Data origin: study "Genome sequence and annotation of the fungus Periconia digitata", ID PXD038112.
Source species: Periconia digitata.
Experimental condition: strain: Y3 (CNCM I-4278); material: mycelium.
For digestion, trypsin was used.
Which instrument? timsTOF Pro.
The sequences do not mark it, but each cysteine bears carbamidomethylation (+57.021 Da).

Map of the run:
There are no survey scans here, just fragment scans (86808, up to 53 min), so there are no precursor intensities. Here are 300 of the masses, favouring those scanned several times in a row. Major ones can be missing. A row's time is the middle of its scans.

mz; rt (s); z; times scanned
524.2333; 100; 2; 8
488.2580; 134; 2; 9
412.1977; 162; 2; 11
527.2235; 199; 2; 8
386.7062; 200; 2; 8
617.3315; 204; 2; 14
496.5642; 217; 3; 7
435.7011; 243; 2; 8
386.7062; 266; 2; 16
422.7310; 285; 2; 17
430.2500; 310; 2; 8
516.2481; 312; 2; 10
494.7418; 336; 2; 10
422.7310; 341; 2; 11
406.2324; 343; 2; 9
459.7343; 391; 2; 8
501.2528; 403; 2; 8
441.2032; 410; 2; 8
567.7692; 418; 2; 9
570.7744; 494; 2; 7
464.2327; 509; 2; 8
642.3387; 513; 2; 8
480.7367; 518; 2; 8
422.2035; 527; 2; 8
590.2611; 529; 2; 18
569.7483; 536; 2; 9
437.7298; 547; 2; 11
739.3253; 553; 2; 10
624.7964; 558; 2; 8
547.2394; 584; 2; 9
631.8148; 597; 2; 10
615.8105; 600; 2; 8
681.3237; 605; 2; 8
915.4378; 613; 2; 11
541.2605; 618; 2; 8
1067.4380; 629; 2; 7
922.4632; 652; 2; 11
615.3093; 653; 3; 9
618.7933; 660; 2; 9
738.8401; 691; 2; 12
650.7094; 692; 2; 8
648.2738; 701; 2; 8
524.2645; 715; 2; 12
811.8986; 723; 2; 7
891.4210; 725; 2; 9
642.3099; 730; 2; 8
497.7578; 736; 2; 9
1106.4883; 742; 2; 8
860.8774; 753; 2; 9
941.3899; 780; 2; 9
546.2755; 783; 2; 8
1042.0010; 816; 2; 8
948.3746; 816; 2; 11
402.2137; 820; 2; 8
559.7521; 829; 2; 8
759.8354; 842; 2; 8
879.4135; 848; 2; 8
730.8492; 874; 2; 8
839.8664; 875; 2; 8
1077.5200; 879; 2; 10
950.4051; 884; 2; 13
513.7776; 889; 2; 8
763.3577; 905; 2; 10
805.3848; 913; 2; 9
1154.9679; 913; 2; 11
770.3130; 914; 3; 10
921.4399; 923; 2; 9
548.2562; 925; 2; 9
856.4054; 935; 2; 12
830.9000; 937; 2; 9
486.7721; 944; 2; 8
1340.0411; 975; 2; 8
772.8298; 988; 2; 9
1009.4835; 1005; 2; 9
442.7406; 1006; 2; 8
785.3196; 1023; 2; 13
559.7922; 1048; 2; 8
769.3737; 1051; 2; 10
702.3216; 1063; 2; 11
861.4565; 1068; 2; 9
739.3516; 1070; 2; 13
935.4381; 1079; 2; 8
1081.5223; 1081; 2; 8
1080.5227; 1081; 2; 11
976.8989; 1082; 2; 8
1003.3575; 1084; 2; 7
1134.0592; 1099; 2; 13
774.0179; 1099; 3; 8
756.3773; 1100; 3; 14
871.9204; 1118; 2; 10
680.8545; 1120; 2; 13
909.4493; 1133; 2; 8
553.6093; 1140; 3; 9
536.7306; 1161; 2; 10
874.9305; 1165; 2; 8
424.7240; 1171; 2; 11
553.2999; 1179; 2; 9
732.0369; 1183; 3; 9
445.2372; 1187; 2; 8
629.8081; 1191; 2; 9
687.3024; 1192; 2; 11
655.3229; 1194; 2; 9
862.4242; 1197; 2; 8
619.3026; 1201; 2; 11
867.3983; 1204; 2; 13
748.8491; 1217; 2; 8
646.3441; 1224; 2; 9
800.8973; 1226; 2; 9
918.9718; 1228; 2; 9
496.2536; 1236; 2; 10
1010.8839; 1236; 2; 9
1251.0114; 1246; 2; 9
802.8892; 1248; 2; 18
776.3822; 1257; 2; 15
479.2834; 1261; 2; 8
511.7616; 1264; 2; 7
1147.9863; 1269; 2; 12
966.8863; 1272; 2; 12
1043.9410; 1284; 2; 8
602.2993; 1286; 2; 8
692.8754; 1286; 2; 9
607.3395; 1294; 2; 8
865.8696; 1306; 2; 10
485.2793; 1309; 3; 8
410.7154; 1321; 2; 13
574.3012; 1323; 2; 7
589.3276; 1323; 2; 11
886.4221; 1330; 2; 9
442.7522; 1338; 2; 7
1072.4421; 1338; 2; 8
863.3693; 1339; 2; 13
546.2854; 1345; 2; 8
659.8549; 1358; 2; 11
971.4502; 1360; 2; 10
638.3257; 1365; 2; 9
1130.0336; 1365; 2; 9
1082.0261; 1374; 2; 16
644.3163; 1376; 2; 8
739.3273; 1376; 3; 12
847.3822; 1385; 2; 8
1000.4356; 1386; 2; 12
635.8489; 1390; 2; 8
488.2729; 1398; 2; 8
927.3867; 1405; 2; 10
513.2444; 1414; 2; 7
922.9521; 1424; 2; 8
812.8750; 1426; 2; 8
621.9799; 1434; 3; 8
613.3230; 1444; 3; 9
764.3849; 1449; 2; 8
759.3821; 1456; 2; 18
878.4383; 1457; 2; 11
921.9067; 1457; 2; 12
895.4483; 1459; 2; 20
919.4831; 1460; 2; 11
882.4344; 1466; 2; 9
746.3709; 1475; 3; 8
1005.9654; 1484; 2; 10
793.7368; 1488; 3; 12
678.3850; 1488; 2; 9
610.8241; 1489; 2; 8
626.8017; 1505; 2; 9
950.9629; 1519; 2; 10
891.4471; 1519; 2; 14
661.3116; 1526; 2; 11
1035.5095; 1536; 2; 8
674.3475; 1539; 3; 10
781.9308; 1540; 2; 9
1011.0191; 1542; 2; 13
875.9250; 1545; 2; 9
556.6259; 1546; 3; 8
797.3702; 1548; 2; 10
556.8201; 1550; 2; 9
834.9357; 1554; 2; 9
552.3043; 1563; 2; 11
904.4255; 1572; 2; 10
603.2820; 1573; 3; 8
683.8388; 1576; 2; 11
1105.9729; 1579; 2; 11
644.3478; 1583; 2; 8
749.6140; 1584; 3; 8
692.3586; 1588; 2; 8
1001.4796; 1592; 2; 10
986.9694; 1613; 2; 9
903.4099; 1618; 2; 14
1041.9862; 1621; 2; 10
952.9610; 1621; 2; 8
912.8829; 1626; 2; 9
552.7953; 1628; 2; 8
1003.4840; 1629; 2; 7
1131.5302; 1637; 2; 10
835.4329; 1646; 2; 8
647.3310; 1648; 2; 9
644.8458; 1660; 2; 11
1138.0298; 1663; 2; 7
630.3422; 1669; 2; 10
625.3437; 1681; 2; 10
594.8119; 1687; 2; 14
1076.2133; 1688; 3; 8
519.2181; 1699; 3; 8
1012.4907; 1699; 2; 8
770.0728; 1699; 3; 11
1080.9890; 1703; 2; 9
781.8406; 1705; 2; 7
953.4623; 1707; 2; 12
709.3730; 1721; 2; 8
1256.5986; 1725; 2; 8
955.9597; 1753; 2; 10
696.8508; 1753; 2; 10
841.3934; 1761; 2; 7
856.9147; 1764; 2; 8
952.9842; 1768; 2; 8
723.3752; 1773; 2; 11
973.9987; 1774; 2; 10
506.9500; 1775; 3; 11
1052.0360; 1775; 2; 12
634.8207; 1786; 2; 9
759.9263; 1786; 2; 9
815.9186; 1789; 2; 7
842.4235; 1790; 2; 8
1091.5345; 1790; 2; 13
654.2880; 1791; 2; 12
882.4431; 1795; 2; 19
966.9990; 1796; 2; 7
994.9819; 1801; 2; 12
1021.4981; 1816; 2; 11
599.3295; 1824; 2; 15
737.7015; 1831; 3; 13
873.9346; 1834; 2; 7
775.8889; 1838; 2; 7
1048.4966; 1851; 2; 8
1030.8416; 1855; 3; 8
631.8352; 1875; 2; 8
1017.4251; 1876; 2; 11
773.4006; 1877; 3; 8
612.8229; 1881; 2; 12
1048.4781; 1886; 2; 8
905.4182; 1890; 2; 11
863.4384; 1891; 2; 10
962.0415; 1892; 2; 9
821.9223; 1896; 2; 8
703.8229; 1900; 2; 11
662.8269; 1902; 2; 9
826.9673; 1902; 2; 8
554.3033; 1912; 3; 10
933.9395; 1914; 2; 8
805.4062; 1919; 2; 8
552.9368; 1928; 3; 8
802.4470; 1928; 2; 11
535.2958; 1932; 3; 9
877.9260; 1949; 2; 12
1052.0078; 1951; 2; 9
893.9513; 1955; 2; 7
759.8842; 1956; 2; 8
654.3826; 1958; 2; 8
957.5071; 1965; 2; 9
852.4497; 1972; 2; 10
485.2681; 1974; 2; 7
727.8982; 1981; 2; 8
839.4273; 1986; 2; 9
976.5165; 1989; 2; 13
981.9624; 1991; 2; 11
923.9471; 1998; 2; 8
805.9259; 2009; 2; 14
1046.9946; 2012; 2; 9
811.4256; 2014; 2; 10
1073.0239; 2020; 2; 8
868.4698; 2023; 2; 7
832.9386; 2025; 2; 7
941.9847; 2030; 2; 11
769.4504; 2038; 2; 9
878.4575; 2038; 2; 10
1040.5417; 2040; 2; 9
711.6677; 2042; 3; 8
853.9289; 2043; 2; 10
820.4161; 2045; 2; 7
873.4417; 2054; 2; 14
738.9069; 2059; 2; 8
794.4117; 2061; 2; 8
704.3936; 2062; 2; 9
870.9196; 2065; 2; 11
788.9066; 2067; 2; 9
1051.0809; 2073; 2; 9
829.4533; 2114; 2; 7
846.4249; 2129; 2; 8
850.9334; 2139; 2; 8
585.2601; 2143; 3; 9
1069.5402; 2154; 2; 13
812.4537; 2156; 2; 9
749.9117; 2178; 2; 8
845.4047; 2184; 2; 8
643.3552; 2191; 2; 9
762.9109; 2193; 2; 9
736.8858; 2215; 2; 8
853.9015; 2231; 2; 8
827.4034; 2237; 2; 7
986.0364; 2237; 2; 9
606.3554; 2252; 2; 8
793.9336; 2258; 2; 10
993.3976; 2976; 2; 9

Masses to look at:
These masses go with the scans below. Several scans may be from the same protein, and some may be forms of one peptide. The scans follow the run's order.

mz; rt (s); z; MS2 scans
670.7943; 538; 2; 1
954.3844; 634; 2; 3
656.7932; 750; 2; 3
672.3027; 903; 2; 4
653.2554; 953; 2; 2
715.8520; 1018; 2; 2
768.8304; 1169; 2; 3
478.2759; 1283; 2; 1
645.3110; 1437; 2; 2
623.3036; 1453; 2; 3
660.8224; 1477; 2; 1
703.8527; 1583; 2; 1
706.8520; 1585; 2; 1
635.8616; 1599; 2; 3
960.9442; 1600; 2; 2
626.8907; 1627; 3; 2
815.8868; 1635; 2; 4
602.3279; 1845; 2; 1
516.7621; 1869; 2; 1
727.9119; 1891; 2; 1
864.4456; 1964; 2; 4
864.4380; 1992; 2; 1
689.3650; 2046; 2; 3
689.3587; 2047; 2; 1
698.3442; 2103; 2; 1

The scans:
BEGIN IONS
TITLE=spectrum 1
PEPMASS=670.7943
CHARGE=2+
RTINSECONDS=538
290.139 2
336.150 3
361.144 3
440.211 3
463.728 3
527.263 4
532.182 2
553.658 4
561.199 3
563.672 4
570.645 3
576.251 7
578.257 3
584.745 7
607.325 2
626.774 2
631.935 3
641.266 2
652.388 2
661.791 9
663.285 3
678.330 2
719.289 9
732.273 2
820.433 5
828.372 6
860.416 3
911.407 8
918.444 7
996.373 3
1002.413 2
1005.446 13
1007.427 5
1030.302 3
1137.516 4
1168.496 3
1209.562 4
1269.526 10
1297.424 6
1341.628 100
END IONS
Fragment ions: 1005.446 is y9, 1168.496 is y10 +Y, 336.150 is b3 +ATY, 576.251 is y10-NH3(2+), 626.774 is y11-NH3(2+), 719.289 is b7-H2O, 661.791 is prec-H2O(2+)
Interpretation: ATYSQDAEEAQK, unlikely, 35% / another sequence or form, likely, 65%

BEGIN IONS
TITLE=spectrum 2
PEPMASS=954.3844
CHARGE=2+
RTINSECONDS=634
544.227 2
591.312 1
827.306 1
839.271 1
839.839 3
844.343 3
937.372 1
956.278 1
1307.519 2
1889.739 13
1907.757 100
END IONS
Fragment ions: 1307.519 is y11, 544.227 is b5, 844.343 is b8 +GDQ, 827.306 is b8-NH3
Interpretation: TEQANGDQDDDENTDLK, possible, 60% / another sequence or form, possible, 40%

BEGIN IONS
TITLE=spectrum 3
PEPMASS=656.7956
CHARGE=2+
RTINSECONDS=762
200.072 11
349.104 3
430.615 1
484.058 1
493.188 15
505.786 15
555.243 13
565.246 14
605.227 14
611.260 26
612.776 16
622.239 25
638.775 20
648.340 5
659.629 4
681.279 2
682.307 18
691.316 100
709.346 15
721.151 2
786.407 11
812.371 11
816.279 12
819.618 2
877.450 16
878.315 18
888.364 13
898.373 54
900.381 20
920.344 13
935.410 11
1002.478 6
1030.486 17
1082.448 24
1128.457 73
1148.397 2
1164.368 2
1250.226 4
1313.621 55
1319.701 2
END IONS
Fragment ions: 611.260 is y5, 682.307 is y6 +A, 898.373 is y8 +DT, 1128.457 is y10 +ET, 612.776 is y11-NH3(2+)
Interpretation: AIETDTAGEYDK, possible, 60% / another sequence or form, possible, 40%

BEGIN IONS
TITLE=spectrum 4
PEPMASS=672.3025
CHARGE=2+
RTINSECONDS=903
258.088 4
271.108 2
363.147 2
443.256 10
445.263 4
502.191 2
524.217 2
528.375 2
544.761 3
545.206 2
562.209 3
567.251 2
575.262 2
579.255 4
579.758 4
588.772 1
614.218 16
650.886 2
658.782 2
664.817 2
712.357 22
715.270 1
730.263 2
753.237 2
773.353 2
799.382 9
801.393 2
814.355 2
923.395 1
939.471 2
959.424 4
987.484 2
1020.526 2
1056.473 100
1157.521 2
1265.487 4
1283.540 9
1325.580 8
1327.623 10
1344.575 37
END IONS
Fragment ions: 443.256 is y4, 712.357 is y7 +PGD, 799.382 is y8 +S, 959.424 is y9 +C, 1056.473 is y10 +P, 1157.521 is y11 +T, 579.255 is y11(2+), 545.206 is b4, 258.088 is int(PC), 614.218 is int(PCSPGD), 579.758 is y11(2+) M+1
Interpretation: WTPCSPGDPQAK, confident, 99%

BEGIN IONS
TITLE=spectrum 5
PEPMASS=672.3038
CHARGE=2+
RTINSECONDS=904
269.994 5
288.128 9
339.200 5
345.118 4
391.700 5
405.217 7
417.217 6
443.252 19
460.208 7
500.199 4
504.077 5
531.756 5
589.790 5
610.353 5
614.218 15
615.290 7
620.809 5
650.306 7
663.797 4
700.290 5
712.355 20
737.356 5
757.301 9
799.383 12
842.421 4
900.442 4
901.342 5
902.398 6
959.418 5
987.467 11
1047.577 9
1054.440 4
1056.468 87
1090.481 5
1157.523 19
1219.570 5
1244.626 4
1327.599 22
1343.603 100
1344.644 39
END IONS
Same precursor as scan 4 and at about the same time. The peaks in common include that scan's y4, y7, y8, y9, y10 and y11.
Fragment ions: 443.252 is y4, 712.355 is y7 +PGD, 799.383 is y8 +S, 959.418 is y9 +C, 1056.468 is y10 +P, 1157.523 is y11 +T, 288.128 is b2 +WT, 901.342 is b8, 345.118 is int(PCS), 614.218 is int(PCSPGD)
Interpretation: WTPCSPGDPQAK, confident, 99%

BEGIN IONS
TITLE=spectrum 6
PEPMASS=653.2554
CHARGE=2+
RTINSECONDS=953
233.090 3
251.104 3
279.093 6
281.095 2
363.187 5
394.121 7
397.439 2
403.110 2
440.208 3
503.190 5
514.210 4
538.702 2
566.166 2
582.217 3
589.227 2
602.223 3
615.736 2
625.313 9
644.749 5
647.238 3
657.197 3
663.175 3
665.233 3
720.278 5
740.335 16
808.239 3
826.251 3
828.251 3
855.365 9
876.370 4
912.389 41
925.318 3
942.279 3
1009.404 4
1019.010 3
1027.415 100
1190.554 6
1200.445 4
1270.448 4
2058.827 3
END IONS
Fragment ions: 363.187 is y3 +SEK, 625.313 is y5 +YV, 740.335 is y6 +D, 855.365 is y7 +D, 912.389 is y8 +G, 1027.415 is y9 +D, 514.210 is y9(2+), 279.093 is b2 +DY, 394.121 is b3 +D, 566.166 is b5 +GD, 1009.404 is y9-H2O, 663.175 is b6-H2O, 826.251 is b7-H2O, 925.318 is b8-H2O, 251.104 is a2, 644.749 is prec-NH3(2+)
Interpretation: DYDGDDYVSEK, confident, 99%

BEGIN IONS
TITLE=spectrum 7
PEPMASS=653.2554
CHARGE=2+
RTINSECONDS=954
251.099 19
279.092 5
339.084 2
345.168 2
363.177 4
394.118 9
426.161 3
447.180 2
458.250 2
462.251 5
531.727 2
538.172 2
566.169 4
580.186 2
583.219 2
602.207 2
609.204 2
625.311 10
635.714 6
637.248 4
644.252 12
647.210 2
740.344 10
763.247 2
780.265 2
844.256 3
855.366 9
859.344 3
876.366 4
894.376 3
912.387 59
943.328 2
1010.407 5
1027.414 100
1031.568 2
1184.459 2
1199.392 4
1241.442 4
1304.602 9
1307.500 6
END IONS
Same precursor as scan 6 and at about the same time. Shared peaks include that scan's b2, b3, b5, y5, y6, y7, y8 and y9.
Fragment ions: 462.251 is y4, 625.311 is y5 +Y, 740.344 is y6 +D, 855.366 is y7 +D, 912.387 is y8 +G, 1027.414 is y9 +D, 279.092 is b2 +DY, 394.118 is b3 +D, 566.169 is b5 +GD, 844.256 is b7 +DY, 943.328 is b8 +V, 345.168 is y3-H2O, 894.376 is y8-H2O, 251.099 is a2, 538.172 is a5, 644.252 is prec-H2O(2+)
Interpretation: DYDGDDYVSEK, confident, 99%

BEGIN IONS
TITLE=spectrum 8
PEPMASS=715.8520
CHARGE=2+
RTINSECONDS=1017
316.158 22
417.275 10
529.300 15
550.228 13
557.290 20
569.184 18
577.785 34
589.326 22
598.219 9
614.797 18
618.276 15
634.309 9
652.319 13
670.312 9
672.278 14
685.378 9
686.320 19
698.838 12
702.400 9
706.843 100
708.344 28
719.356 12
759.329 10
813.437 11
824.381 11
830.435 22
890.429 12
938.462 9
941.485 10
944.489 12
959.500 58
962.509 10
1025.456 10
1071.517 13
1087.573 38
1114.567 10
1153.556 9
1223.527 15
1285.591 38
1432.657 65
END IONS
Fragment ions: 589.326 is y5, 702.400 is y6 +L, 959.500 is y8 +EQ, 1087.573 is y9 +Q, 685.378 is y6-NH3, 813.437 is y7-NH3, 941.485 is y8-H2O, 824.381 is b8-H2O, 938.462 is b9-NH3, 706.843 is prec-H2O(2+)
Interpretation: GANTQEQLLEAEK, probable, 90%

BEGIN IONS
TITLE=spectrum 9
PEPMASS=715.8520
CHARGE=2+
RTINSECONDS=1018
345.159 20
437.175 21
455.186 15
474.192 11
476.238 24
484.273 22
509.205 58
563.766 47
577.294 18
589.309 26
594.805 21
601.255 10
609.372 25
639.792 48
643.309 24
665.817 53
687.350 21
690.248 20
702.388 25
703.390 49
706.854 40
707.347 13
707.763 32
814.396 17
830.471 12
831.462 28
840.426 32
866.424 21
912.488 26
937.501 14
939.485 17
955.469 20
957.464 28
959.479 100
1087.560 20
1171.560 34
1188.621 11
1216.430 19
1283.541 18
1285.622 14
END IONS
Fragment ions: 476.238 is y4, 589.309 is y5 +L, 830.471 is y7 +QL, 1087.560 is y9 +QE, 1188.621 is y10 +T, 594.805 is y10(2+), 687.350 is y12(2+) +AN, 601.255 is b6, 955.469 is b9 +QLL, 1285.622 is y11-NH3, 643.309 is y11-NH3(2+), 455.186 is b5-NH3, 706.854 is prec-H2O(2+), 707.347 is prec-NH3(2+), 484.273 is int(EQLL)
Interpretation: GANTQEQLLEAEK, confident, 99%

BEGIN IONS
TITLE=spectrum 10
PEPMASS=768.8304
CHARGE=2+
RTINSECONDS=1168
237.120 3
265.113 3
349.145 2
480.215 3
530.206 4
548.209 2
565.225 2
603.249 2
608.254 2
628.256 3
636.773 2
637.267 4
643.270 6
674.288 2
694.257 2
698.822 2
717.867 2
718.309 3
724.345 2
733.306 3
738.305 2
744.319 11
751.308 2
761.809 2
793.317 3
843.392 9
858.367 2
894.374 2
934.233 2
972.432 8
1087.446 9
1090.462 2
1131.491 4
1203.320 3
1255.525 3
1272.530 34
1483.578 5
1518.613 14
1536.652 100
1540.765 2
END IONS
Fragment ions: 480.215 is y4, 643.270 is y5 +Y, 744.319 is y6 +T, 843.392 is y7 +V, 972.432 is y8 +E, 1087.446 is y9 +D, 608.254 is y10(2+) +Q, 1272.530 is y11 +G, 636.773 is y11(2+), 718.309 is y12(2+) +Y, 265.113 is b2 +TY, 565.225 is b5 +GQD, 694.257 is b6 +E, 793.317 is b7 +V, 894.374 is b8 +T, 1255.525 is y11-NH3, 628.256 is y11-NH3(2+), 548.209 is b5-NH3, 237.120 is a2
Interpretation: TYGQDEVTYMSDK, confident, 99%

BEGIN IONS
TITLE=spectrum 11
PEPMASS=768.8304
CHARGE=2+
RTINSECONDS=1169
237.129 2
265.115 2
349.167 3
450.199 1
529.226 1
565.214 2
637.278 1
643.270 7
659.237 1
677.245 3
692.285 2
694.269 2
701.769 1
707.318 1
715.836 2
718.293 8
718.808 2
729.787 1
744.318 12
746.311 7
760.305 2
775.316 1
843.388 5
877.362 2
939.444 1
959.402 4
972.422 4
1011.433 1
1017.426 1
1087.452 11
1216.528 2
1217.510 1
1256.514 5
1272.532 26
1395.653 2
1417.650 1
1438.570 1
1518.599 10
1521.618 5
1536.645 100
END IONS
Same precursor as scan 10 and at about the same time. The peaks in common include that scan's b6, y5, y6, y7, y8, y9, y11 and y12(2+).
Fragment ions: 349.167 is y3 +SDK, 643.270 is y5 +YM, 744.318 is y6 +T, 843.388 is y7 +V, 972.422 is y8 +E, 1087.452 is y9 +D, 1272.532 is y11 +GQ, 718.293 is y12(2+) +Y, 265.115 is b2 +TY, 450.199 is b4 +GQ, 565.214 is b5 +D, 694.269 is b6 +E, 677.245 is b6-NH3, 775.316 is b7-H2O, 877.362 is b8-NH3, 760.305 is prec-NH3(2+), 1536.645 is prec
Interpretation: TYGQDEVTYMSDK, confident, 99%

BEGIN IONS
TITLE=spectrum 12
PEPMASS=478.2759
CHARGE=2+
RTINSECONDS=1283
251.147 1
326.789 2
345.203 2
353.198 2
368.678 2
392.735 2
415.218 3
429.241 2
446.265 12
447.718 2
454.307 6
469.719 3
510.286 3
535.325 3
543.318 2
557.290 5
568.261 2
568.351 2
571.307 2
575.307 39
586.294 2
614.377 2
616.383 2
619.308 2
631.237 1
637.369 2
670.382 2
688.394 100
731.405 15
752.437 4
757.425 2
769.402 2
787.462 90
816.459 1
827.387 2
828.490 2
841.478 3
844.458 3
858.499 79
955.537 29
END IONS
Fragment ions: 446.265 is y4, 575.307 is y5 +E, 688.394 is y6 +I, 787.462 is y7 +V, 858.499 is y8 +A, 510.286 is b5, 429.241 is y4-NH3, 557.290 is y5-H2O, 670.382 is y6-H2O, 841.478 is y8-NH3
Interpretation: PAVIELASR, confident, 99%

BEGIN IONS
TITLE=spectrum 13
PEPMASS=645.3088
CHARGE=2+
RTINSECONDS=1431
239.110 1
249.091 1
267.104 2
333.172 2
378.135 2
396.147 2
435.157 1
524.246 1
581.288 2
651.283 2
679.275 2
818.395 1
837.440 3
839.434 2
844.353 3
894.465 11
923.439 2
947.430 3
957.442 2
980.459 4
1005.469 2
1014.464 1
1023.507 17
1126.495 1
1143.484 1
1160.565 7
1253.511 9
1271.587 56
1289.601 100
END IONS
Fragment ions: 333.172 is y3 +GEK, 837.440 is y7, 894.465 is y8 +G, 1023.507 is y9 +E, 1160.565 is y10 +H, 267.104 is b2 +EH, 396.147 is b3 +E, 844.353 is b7, 957.442 is b8 +L, 1014.464 is b9 +G, 1143.484 is b10 +E, 249.091 is b2-H2O, 378.135 is b3-H2O, 435.157 is b4-H2O, 679.275 is b6-H2O, 239.110 is a2, 1289.601 is prec
Interpretation: EHEGPFFLGEK, confident, 99%

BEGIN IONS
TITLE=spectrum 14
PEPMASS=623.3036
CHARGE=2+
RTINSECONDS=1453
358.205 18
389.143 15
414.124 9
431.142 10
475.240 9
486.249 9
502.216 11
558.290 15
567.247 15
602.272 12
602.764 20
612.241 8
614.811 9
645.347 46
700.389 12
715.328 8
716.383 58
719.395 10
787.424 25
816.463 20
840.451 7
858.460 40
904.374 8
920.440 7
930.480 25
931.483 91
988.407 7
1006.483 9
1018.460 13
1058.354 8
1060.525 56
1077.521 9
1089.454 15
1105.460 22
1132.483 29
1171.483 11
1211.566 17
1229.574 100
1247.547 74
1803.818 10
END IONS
Fragment ions: 645.347 is y6, 716.383 is y7 +A, 930.480 is y9 +DV
Interpretation: WEDVAGLEQAK, probable, 90%

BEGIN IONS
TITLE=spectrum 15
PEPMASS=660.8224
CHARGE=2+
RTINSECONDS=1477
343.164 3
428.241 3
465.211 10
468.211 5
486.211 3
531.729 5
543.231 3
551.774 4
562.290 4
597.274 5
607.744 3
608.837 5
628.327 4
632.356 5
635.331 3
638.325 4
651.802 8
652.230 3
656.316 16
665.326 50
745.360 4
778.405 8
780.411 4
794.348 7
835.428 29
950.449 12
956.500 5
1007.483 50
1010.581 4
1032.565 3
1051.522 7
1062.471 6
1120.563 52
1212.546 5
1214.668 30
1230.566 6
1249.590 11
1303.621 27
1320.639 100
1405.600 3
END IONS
Fragment ions: 465.211 is y4, 665.326 is y6 +SI, 778.405 is y7 +I, 835.428 is y8 +G, 950.449 is y9 +D, 1007.483 is y10 +G, 1120.563 is y11 +L, 1249.590 is y12 +E, 486.211 is b5, 543.231 is b6 +G, 656.316 is b7 +I, 551.774 is y11-H2O(2+), 468.211 is b5-H2O, 638.325 is b7-H2O, 628.327 is a7, 1320.639 is prec
Interpretation: AELGDGISICASK, confident, 99%

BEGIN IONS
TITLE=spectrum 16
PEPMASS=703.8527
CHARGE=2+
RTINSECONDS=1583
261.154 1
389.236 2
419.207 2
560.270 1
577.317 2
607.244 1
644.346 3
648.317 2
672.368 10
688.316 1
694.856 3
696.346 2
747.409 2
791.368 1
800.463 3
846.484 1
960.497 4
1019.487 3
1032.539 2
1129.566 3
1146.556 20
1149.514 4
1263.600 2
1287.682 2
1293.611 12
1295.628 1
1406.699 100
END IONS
Fragment ions: 389.236 is y3 +LEK, 672.368 is y5 +PW, 800.463 is y6 +K, 960.497 is y7 +C, 1146.556 is y9 +DA, 1293.611 is y10 +F, 261.154 is b2 +IF, 607.244 is b5 +DAC, 694.856 is prec-H2O(2+), 1406.699 is prec
Interpretation: IFDACKPWLEK, confident, 99%

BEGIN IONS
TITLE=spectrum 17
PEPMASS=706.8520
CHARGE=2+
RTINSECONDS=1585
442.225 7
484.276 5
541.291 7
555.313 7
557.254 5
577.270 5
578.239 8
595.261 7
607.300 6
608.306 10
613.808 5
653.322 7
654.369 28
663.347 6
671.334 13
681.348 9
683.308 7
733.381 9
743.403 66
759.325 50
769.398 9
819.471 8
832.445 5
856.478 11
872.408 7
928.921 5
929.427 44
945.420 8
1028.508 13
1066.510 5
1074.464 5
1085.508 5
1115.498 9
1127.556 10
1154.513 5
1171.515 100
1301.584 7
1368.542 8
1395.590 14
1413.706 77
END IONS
Fragment ions: 759.325 is y7, 872.408 is y8 +L, 929.427 is y9 +G, 1028.508 is y10 +V, 1127.556 is y11 +V, 671.334 is y13(2+) +DV, 484.276 is b5, 541.291 is b6 +G, 654.369 is b7 +L
Interpretation: ADVVVGLPGGEDER, probable, 90%

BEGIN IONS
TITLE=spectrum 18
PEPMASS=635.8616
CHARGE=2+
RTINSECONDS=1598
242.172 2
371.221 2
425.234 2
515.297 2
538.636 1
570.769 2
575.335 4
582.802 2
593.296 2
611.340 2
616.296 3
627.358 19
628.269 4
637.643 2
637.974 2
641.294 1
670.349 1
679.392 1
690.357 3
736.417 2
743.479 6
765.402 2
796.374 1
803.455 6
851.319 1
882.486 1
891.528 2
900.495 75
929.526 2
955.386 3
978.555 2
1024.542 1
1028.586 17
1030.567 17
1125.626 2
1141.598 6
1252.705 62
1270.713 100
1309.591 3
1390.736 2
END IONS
Fragment ions: 575.335 is y5, 690.357 is y6 +D, 803.455 is y7 +L, 900.495 is y8 +P, 1028.586 is y9 +K, 371.221 is b3 +ELK, 882.486 is y8-H2O, 978.555 is b9-NH3, 627.358 is prec-NH3(2+), 1270.713 is prec, 425.234 is int(PLDV)
Interpretation: ELKPLDVISEK, confident, 99%

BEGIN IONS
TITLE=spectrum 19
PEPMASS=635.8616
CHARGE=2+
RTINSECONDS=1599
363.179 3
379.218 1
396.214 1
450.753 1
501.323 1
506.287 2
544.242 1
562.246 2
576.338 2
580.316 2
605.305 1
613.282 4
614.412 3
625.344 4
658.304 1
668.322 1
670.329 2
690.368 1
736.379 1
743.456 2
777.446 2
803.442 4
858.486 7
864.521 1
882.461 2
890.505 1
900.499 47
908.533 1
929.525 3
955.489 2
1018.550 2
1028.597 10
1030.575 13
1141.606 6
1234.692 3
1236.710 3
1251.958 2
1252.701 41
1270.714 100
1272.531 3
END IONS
Same precursor as scan 18 and at about the same time. Shared peaks include scan 18's y6, y7, y8 and y9.
Fragment ions: 363.179 is y3 +SEK, 690.368 is y6 +DVI, 803.442 is y7 +L, 900.499 is y8 +P, 450.753 is y8(2+), 1028.597 is y9 +K, 908.533 is b8, 506.287 is y9-NH3(2+), 777.446 is b7-H2O, 1270.714 is prec
Interpretation: ELKPLDVISEK, confident, 98%

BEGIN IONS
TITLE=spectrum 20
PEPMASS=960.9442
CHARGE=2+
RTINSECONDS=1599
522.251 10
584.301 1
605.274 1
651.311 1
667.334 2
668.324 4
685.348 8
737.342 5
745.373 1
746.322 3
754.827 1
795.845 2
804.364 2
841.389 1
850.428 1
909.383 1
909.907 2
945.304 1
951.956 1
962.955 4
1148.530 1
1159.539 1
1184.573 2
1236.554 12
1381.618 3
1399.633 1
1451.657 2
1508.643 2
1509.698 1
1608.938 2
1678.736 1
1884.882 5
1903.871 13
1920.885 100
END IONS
Fragment ions: 522.251 is y4, 737.342 is y6 +SQ, 850.428 is y7 +L, 1236.554 is y10 +PCE, 1451.657 is y12 +NT, 1508.643 is y13 +G, 754.827 is y13(2+), 804.364 is y14(2+) +V, 1678.736 is y15 +A, 584.301 is b6, 685.348 is b7 +T, 1184.573 is b11, 1399.633 is b13 +SQ, 746.322 is y13-NH3(2+), 795.845 is y14-NH3(2+), 667.334 is b7-H2O, 668.324 is b7-NH3, 1381.618 is b13-H2O, 951.956 is prec-H2O(2+), 1920.885 is prec
Interpretation: ELAVGNTPCELSQPDYK, confident, 99%

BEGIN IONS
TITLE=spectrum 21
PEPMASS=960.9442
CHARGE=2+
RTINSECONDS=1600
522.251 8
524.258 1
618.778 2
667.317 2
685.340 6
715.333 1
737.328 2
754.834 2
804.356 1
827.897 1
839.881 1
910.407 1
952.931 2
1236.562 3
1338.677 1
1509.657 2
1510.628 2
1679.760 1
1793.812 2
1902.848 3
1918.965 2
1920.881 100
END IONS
The same precursor as scan 20 and at about the same time. Recurring here: scan 20's b7, y4, y6, y10, y13(2+) and y14(2+).
Fragment ions: 522.251 is y4, 737.328 is y6 +SQ, 1236.562 is y10, 618.778 is y10(2+), 754.834 is y13(2+) +GNT, 804.356 is y14(2+) +V, 839.881 is y15(2+) +A, 685.340 is b7, 1920.881 is prec
Interpretation: ELAVGNTPCELSQPDYK, probable, 90%

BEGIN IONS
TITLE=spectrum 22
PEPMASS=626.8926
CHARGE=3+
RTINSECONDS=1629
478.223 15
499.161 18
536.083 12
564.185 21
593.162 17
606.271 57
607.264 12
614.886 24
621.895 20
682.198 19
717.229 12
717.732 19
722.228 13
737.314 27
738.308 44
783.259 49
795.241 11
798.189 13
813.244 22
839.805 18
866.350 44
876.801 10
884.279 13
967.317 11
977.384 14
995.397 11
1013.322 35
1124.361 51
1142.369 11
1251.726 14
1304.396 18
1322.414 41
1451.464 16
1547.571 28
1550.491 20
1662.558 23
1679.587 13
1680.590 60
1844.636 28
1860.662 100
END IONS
Fragment ions: nothing assigned
Interpretation: unidentified

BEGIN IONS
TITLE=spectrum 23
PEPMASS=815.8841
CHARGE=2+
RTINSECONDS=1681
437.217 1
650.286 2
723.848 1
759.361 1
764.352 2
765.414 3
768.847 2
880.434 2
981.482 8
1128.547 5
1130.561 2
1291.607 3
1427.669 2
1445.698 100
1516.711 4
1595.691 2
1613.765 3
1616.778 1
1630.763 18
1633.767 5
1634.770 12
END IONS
Fragment ions: 765.414 is y7, 880.434 is y8 +D, 981.482 is y9 +T, 1128.547 is y10 +F, 1291.607 is y11 +Y, 1445.698 is y13 +PG, 1516.711 is y14 +A, 650.286 is b6, 1427.669 is y13-H2O, 1630.763 is prec
Interpretation: NAPGYFTDYSSPAIK, confident, 99%

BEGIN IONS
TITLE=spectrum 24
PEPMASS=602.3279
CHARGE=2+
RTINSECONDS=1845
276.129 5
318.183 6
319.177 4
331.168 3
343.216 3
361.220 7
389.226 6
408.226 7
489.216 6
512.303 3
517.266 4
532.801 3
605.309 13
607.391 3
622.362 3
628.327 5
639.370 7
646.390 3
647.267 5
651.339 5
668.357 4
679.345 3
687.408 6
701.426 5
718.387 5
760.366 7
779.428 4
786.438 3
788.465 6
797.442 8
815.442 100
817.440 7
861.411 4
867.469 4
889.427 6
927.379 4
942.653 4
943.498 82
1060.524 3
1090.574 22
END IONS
Fragment ions: 605.309 is y5, 718.387 is y6 +L, 408.226 is y7(2+) +P, 943.498 is y9 +GA, 1090.574 is y10 +F, 318.183 is b3 +IFG, 389.226 is b4 +A, 815.442 is b8, 797.442 is y7-H2O, 361.220 is a4
Interpretation: IFGAPLSEIEK, confident, 99%

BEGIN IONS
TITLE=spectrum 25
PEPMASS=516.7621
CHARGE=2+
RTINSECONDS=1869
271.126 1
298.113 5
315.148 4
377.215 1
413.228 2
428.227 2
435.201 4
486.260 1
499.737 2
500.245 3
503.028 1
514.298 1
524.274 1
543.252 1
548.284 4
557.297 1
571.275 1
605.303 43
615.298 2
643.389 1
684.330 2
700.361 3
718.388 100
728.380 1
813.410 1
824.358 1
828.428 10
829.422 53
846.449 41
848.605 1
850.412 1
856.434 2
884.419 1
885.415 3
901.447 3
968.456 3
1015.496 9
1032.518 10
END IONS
Fragment ions: 605.303 is y5, 718.388 is y6 +L, 846.449 is y7 +Q, 315.148 is b2 +WQ, 428.227 is b3 +L, 543.252 is b4 +D, 828.428 is y7-H2O, 829.422 is y7-NH3, 298.113 is b2-NH3, 1032.518 is prec
Interpretation: WQLDMAIR, probable, 95%

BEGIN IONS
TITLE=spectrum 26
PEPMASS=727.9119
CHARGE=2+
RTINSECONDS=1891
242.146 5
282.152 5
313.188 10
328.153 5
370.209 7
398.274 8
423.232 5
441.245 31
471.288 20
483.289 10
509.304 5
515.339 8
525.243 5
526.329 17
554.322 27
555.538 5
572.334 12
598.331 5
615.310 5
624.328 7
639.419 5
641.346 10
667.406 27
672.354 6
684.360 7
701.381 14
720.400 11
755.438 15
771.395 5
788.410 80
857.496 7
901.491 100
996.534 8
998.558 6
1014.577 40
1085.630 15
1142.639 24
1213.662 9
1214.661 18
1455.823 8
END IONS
Fragment ions: 471.288 is y4, 572.334 is y5 +T, 701.381 is y6 +E, 788.410 is y7 +S, 901.491 is y8 +L, 1014.577 is y9 +I, 1085.630 is y10 +A, 1142.639 is y11 +G, 1213.662 is y12 +A, 242.146 is b3 +GAL, 313.188 is b4 +A, 370.209 is b5 +G, 441.245 is b6 +A, 554.322 is b7 +I, 667.406 is b8 +L, 684.360 is y6-NH3, 771.395 is y7-NH3, 598.331 is y12-H2O(2+), 423.232 is b6-H2O, 526.329 is a7, 639.419 is a8
Interpretation: GALAGAILSETPNIK, confident, 99%

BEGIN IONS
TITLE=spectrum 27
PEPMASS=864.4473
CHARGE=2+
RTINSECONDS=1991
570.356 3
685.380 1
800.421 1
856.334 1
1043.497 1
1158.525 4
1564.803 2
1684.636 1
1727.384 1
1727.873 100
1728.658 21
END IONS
Fragment ions: 570.356 is y5, 685.380 is y6 +D, 800.421 is y7 +D, 1564.803 is y14, 1043.497 is b9, 1158.525 is b10 +D, 1727.873 is prec
Interpretation: YPEPSLQLDDPINVK, probable, 90%

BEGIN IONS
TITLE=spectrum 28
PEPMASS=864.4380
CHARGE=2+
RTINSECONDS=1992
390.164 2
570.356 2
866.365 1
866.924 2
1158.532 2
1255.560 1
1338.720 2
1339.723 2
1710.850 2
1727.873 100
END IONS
Fragment ions: 570.356 is y5, 1338.720 is y12, 390.164 is b3 +YPE, 1158.532 is b10, 1255.560 is b11 +P, 1727.873 is prec, 1339.723 is y12 M+1
Interpretation: YPEPSLQLDDPINVK, possible, 60% / another sequence or form, possible, 40%

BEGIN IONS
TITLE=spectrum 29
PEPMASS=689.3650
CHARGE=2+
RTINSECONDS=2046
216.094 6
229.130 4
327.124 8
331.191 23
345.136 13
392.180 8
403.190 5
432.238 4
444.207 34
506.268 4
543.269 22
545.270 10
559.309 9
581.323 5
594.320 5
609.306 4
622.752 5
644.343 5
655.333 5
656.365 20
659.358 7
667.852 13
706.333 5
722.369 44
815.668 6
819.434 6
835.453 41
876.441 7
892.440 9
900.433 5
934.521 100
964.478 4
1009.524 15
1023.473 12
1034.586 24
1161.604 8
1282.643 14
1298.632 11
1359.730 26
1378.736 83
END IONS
Fragment ions: 331.191 is y3 +PSK, 559.309 is y5 +DL, 722.369 is y6 +Y, 835.453 is y7 +L, 934.521 is y8 +V, 581.323 is y10(2+) +QV, 345.136 is b3 +(ac)-SSQ, 444.207 is b4 +V, 543.269 is b5 +V, 656.365 is b6 +L, 819.434 is b7 +Y, 327.124 is b3-H2O, 392.180 is int(LYD)
Interpretation: (ac)-SSQVVLYDLPSK, confident, 99%

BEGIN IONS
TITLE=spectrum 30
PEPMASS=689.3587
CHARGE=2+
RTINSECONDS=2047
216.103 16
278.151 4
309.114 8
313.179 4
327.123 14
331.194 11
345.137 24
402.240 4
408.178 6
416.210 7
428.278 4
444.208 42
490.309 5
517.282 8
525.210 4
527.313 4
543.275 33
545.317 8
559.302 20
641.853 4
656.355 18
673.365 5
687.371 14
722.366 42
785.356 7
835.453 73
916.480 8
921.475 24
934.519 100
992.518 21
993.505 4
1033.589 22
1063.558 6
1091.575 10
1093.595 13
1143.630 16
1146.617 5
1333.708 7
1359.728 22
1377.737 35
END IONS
The same precursor as scan 29 and at about the same time. Shared peaks include that scan's b4, b5, b6, y3, y5, y6, y7 and y8.
Fragment ions: 331.194 is y3 +PSK, 559.302 is y5 +DL, 722.366 is y6 +Y, 835.453 is y7 +L, 934.519 is y8 +V, 1033.589 is y9 +V, 345.137 is b3 +(ac)-SSQ, 444.208 is b4 +V, 543.275 is b5 +V, 656.355 is b6 +L, 313.179 is y3-H2O, 1143.630 is y10-H2O, 327.123 is b3-H2O, 416.210 is a4
Interpretation: (ac)-SSQVVLYDLPSK, confident, 99%

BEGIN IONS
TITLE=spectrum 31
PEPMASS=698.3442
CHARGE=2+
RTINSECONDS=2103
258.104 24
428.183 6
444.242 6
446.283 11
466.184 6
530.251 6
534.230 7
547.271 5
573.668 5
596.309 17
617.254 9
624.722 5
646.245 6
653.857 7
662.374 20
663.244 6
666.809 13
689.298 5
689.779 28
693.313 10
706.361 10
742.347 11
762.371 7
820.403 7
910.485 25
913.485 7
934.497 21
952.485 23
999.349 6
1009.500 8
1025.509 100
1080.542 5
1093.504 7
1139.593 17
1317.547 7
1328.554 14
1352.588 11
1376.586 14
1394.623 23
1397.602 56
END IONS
Fragment ions: 662.374 is y6, 910.485 is y8 +TF, 1025.509 is y9 +D, 258.104 is b3 +DAA, 596.309 is y11-H2O(2+)
Interpretation: DAAIDTFSEIVSK, probable, 85% / another sequence or form, unlikely, 15%

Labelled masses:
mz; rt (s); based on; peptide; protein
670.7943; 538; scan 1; ATYSQDAEEAQK (only a guess); Sugar phosphate phosphatase (A0A9W4UEV3), if the peptide is right
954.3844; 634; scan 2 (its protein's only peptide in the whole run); TEQANGDQDDDENTDLK (uncertain); Thymocyte nuclear protein 1 (A0A9W4UFH5), if the peptide is right (rests on one peptide)
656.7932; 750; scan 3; AIETDTAGEYDK (uncertain); vesicle-fusing ATPase (A0A9W4UKV2), if the peptide is right
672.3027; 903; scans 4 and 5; WTPCSPGDPQAK; vesicle-fusing ATPase (A0A9W4UKV2)
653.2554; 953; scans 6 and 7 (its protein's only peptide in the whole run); DYDGDDYVSEK; Family A G protein-coupled receptor-like protein (A0A9W4UJG8) (rests on one peptide)
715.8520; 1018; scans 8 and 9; GANTQEQLLEAEK; Sugar phosphate phosphatase (A0A9W4UEV3)
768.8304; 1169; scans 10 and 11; TYGQDEVTYMSDK; Cysteine dioxygenase (A0A9W4UCA6)
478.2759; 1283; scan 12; PAVIELASR; Sugar phosphate phosphatase (A0A9W4UEV3)
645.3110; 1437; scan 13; EHEGPFFLGEK; Uncharacterized protein (A0A9W4XRY2)
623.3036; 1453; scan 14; WEDVAGLEQAK; vesicle-fusing ATPase (A0A9W4UKV2)
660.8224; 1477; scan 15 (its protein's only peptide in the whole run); AELGDGISICASK; Long chronological lifespan protein 2 (A0A9W4U8B9) (rests on one peptide)
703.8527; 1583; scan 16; IFDACKPWLEK; Uncharacterized protein (A0A9W4XRY2)
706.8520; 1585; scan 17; ADVVVGLPGGEDER; Sugar phosphate phosphatase (A0A9W4UEV3)
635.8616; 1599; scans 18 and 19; ELKPLDVISEK; Cysteine dioxygenase (A0A9W4UCA6)
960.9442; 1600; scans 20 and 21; ELAVGNTPCELSQPDYK; vesicle-fusing ATPase (A0A9W4UKV2)
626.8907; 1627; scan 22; unlabelled; -
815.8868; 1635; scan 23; NAPGYFTDYSSPAIK; Uncharacterized protein (A0A9W4XRY2)
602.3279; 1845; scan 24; IFGAPLSEIEK; Uncharacterized protein (A0A9W4XRY2)
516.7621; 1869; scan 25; WQLDMAIR; vesicle-fusing ATPase (A0A9W4UKV2)
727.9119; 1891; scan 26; GALAGAILSETPNIK; vesicle-fusing ATPase (A0A9W4UKV2)
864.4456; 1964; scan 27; YPEPSLQLDDPINVK; Uncharacterized protein (A0A9W4XRY2)
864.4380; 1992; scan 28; YPEPSLQLDDPINVK (uncertain); Uncharacterized protein (A0A9W4XRY2), if the peptide is right
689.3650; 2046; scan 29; (ac)-SSQVVLYDLPSK; Uncharacterized protein (A0A9W4XRY2)
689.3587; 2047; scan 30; (ac)-SSQVVLYDLPSK; Uncharacterized protein (A0A9W4XRY2)
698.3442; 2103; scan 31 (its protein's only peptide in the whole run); DAAIDTFSEIVSK; Exportin-T (A0A9W4XSG0) (rests on one peptide)

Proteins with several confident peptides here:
- Scans 4, 5, 14, 20, 21, 25 and 26: 5 peptides of vesicle-fusing ATPase (PDIGIT_LOCUS11611, A0A9W4UKV2). These scans cover residues 118-143, 281-288, 310-326 and 372-383 of its 436 residues. Scan 3 may belong here too.
- Scans 8, 9, 12 and 17: 3 peptides of Sugar phosphate phosphatase (PDIGIT_LOCUS6475, A0A9W4UEV3). These scans cover residues 145-153, 169-181 and 435-448 of its 480 residues. Scan 1 may belong here too.
- Scans 10, 11, 18 and 19: 2 peptides of Cysteine dioxygenase (PDIGIT_LOCUS6089, A0A9W4UCA6). These scans cover residues 124-147 of its 225 residues.
- Scans 13, 16, 23, 24, 27, 29 and 30: 6 peptides of Uncharacterized protein (PDIGIT_LOCUS14585, A0A9W4XRY2). These scans cover residues 2-13, 61-75, 96-110, 149-159, 182-192 and 229-239 of its 241 residues. Scan 28 may belong here too.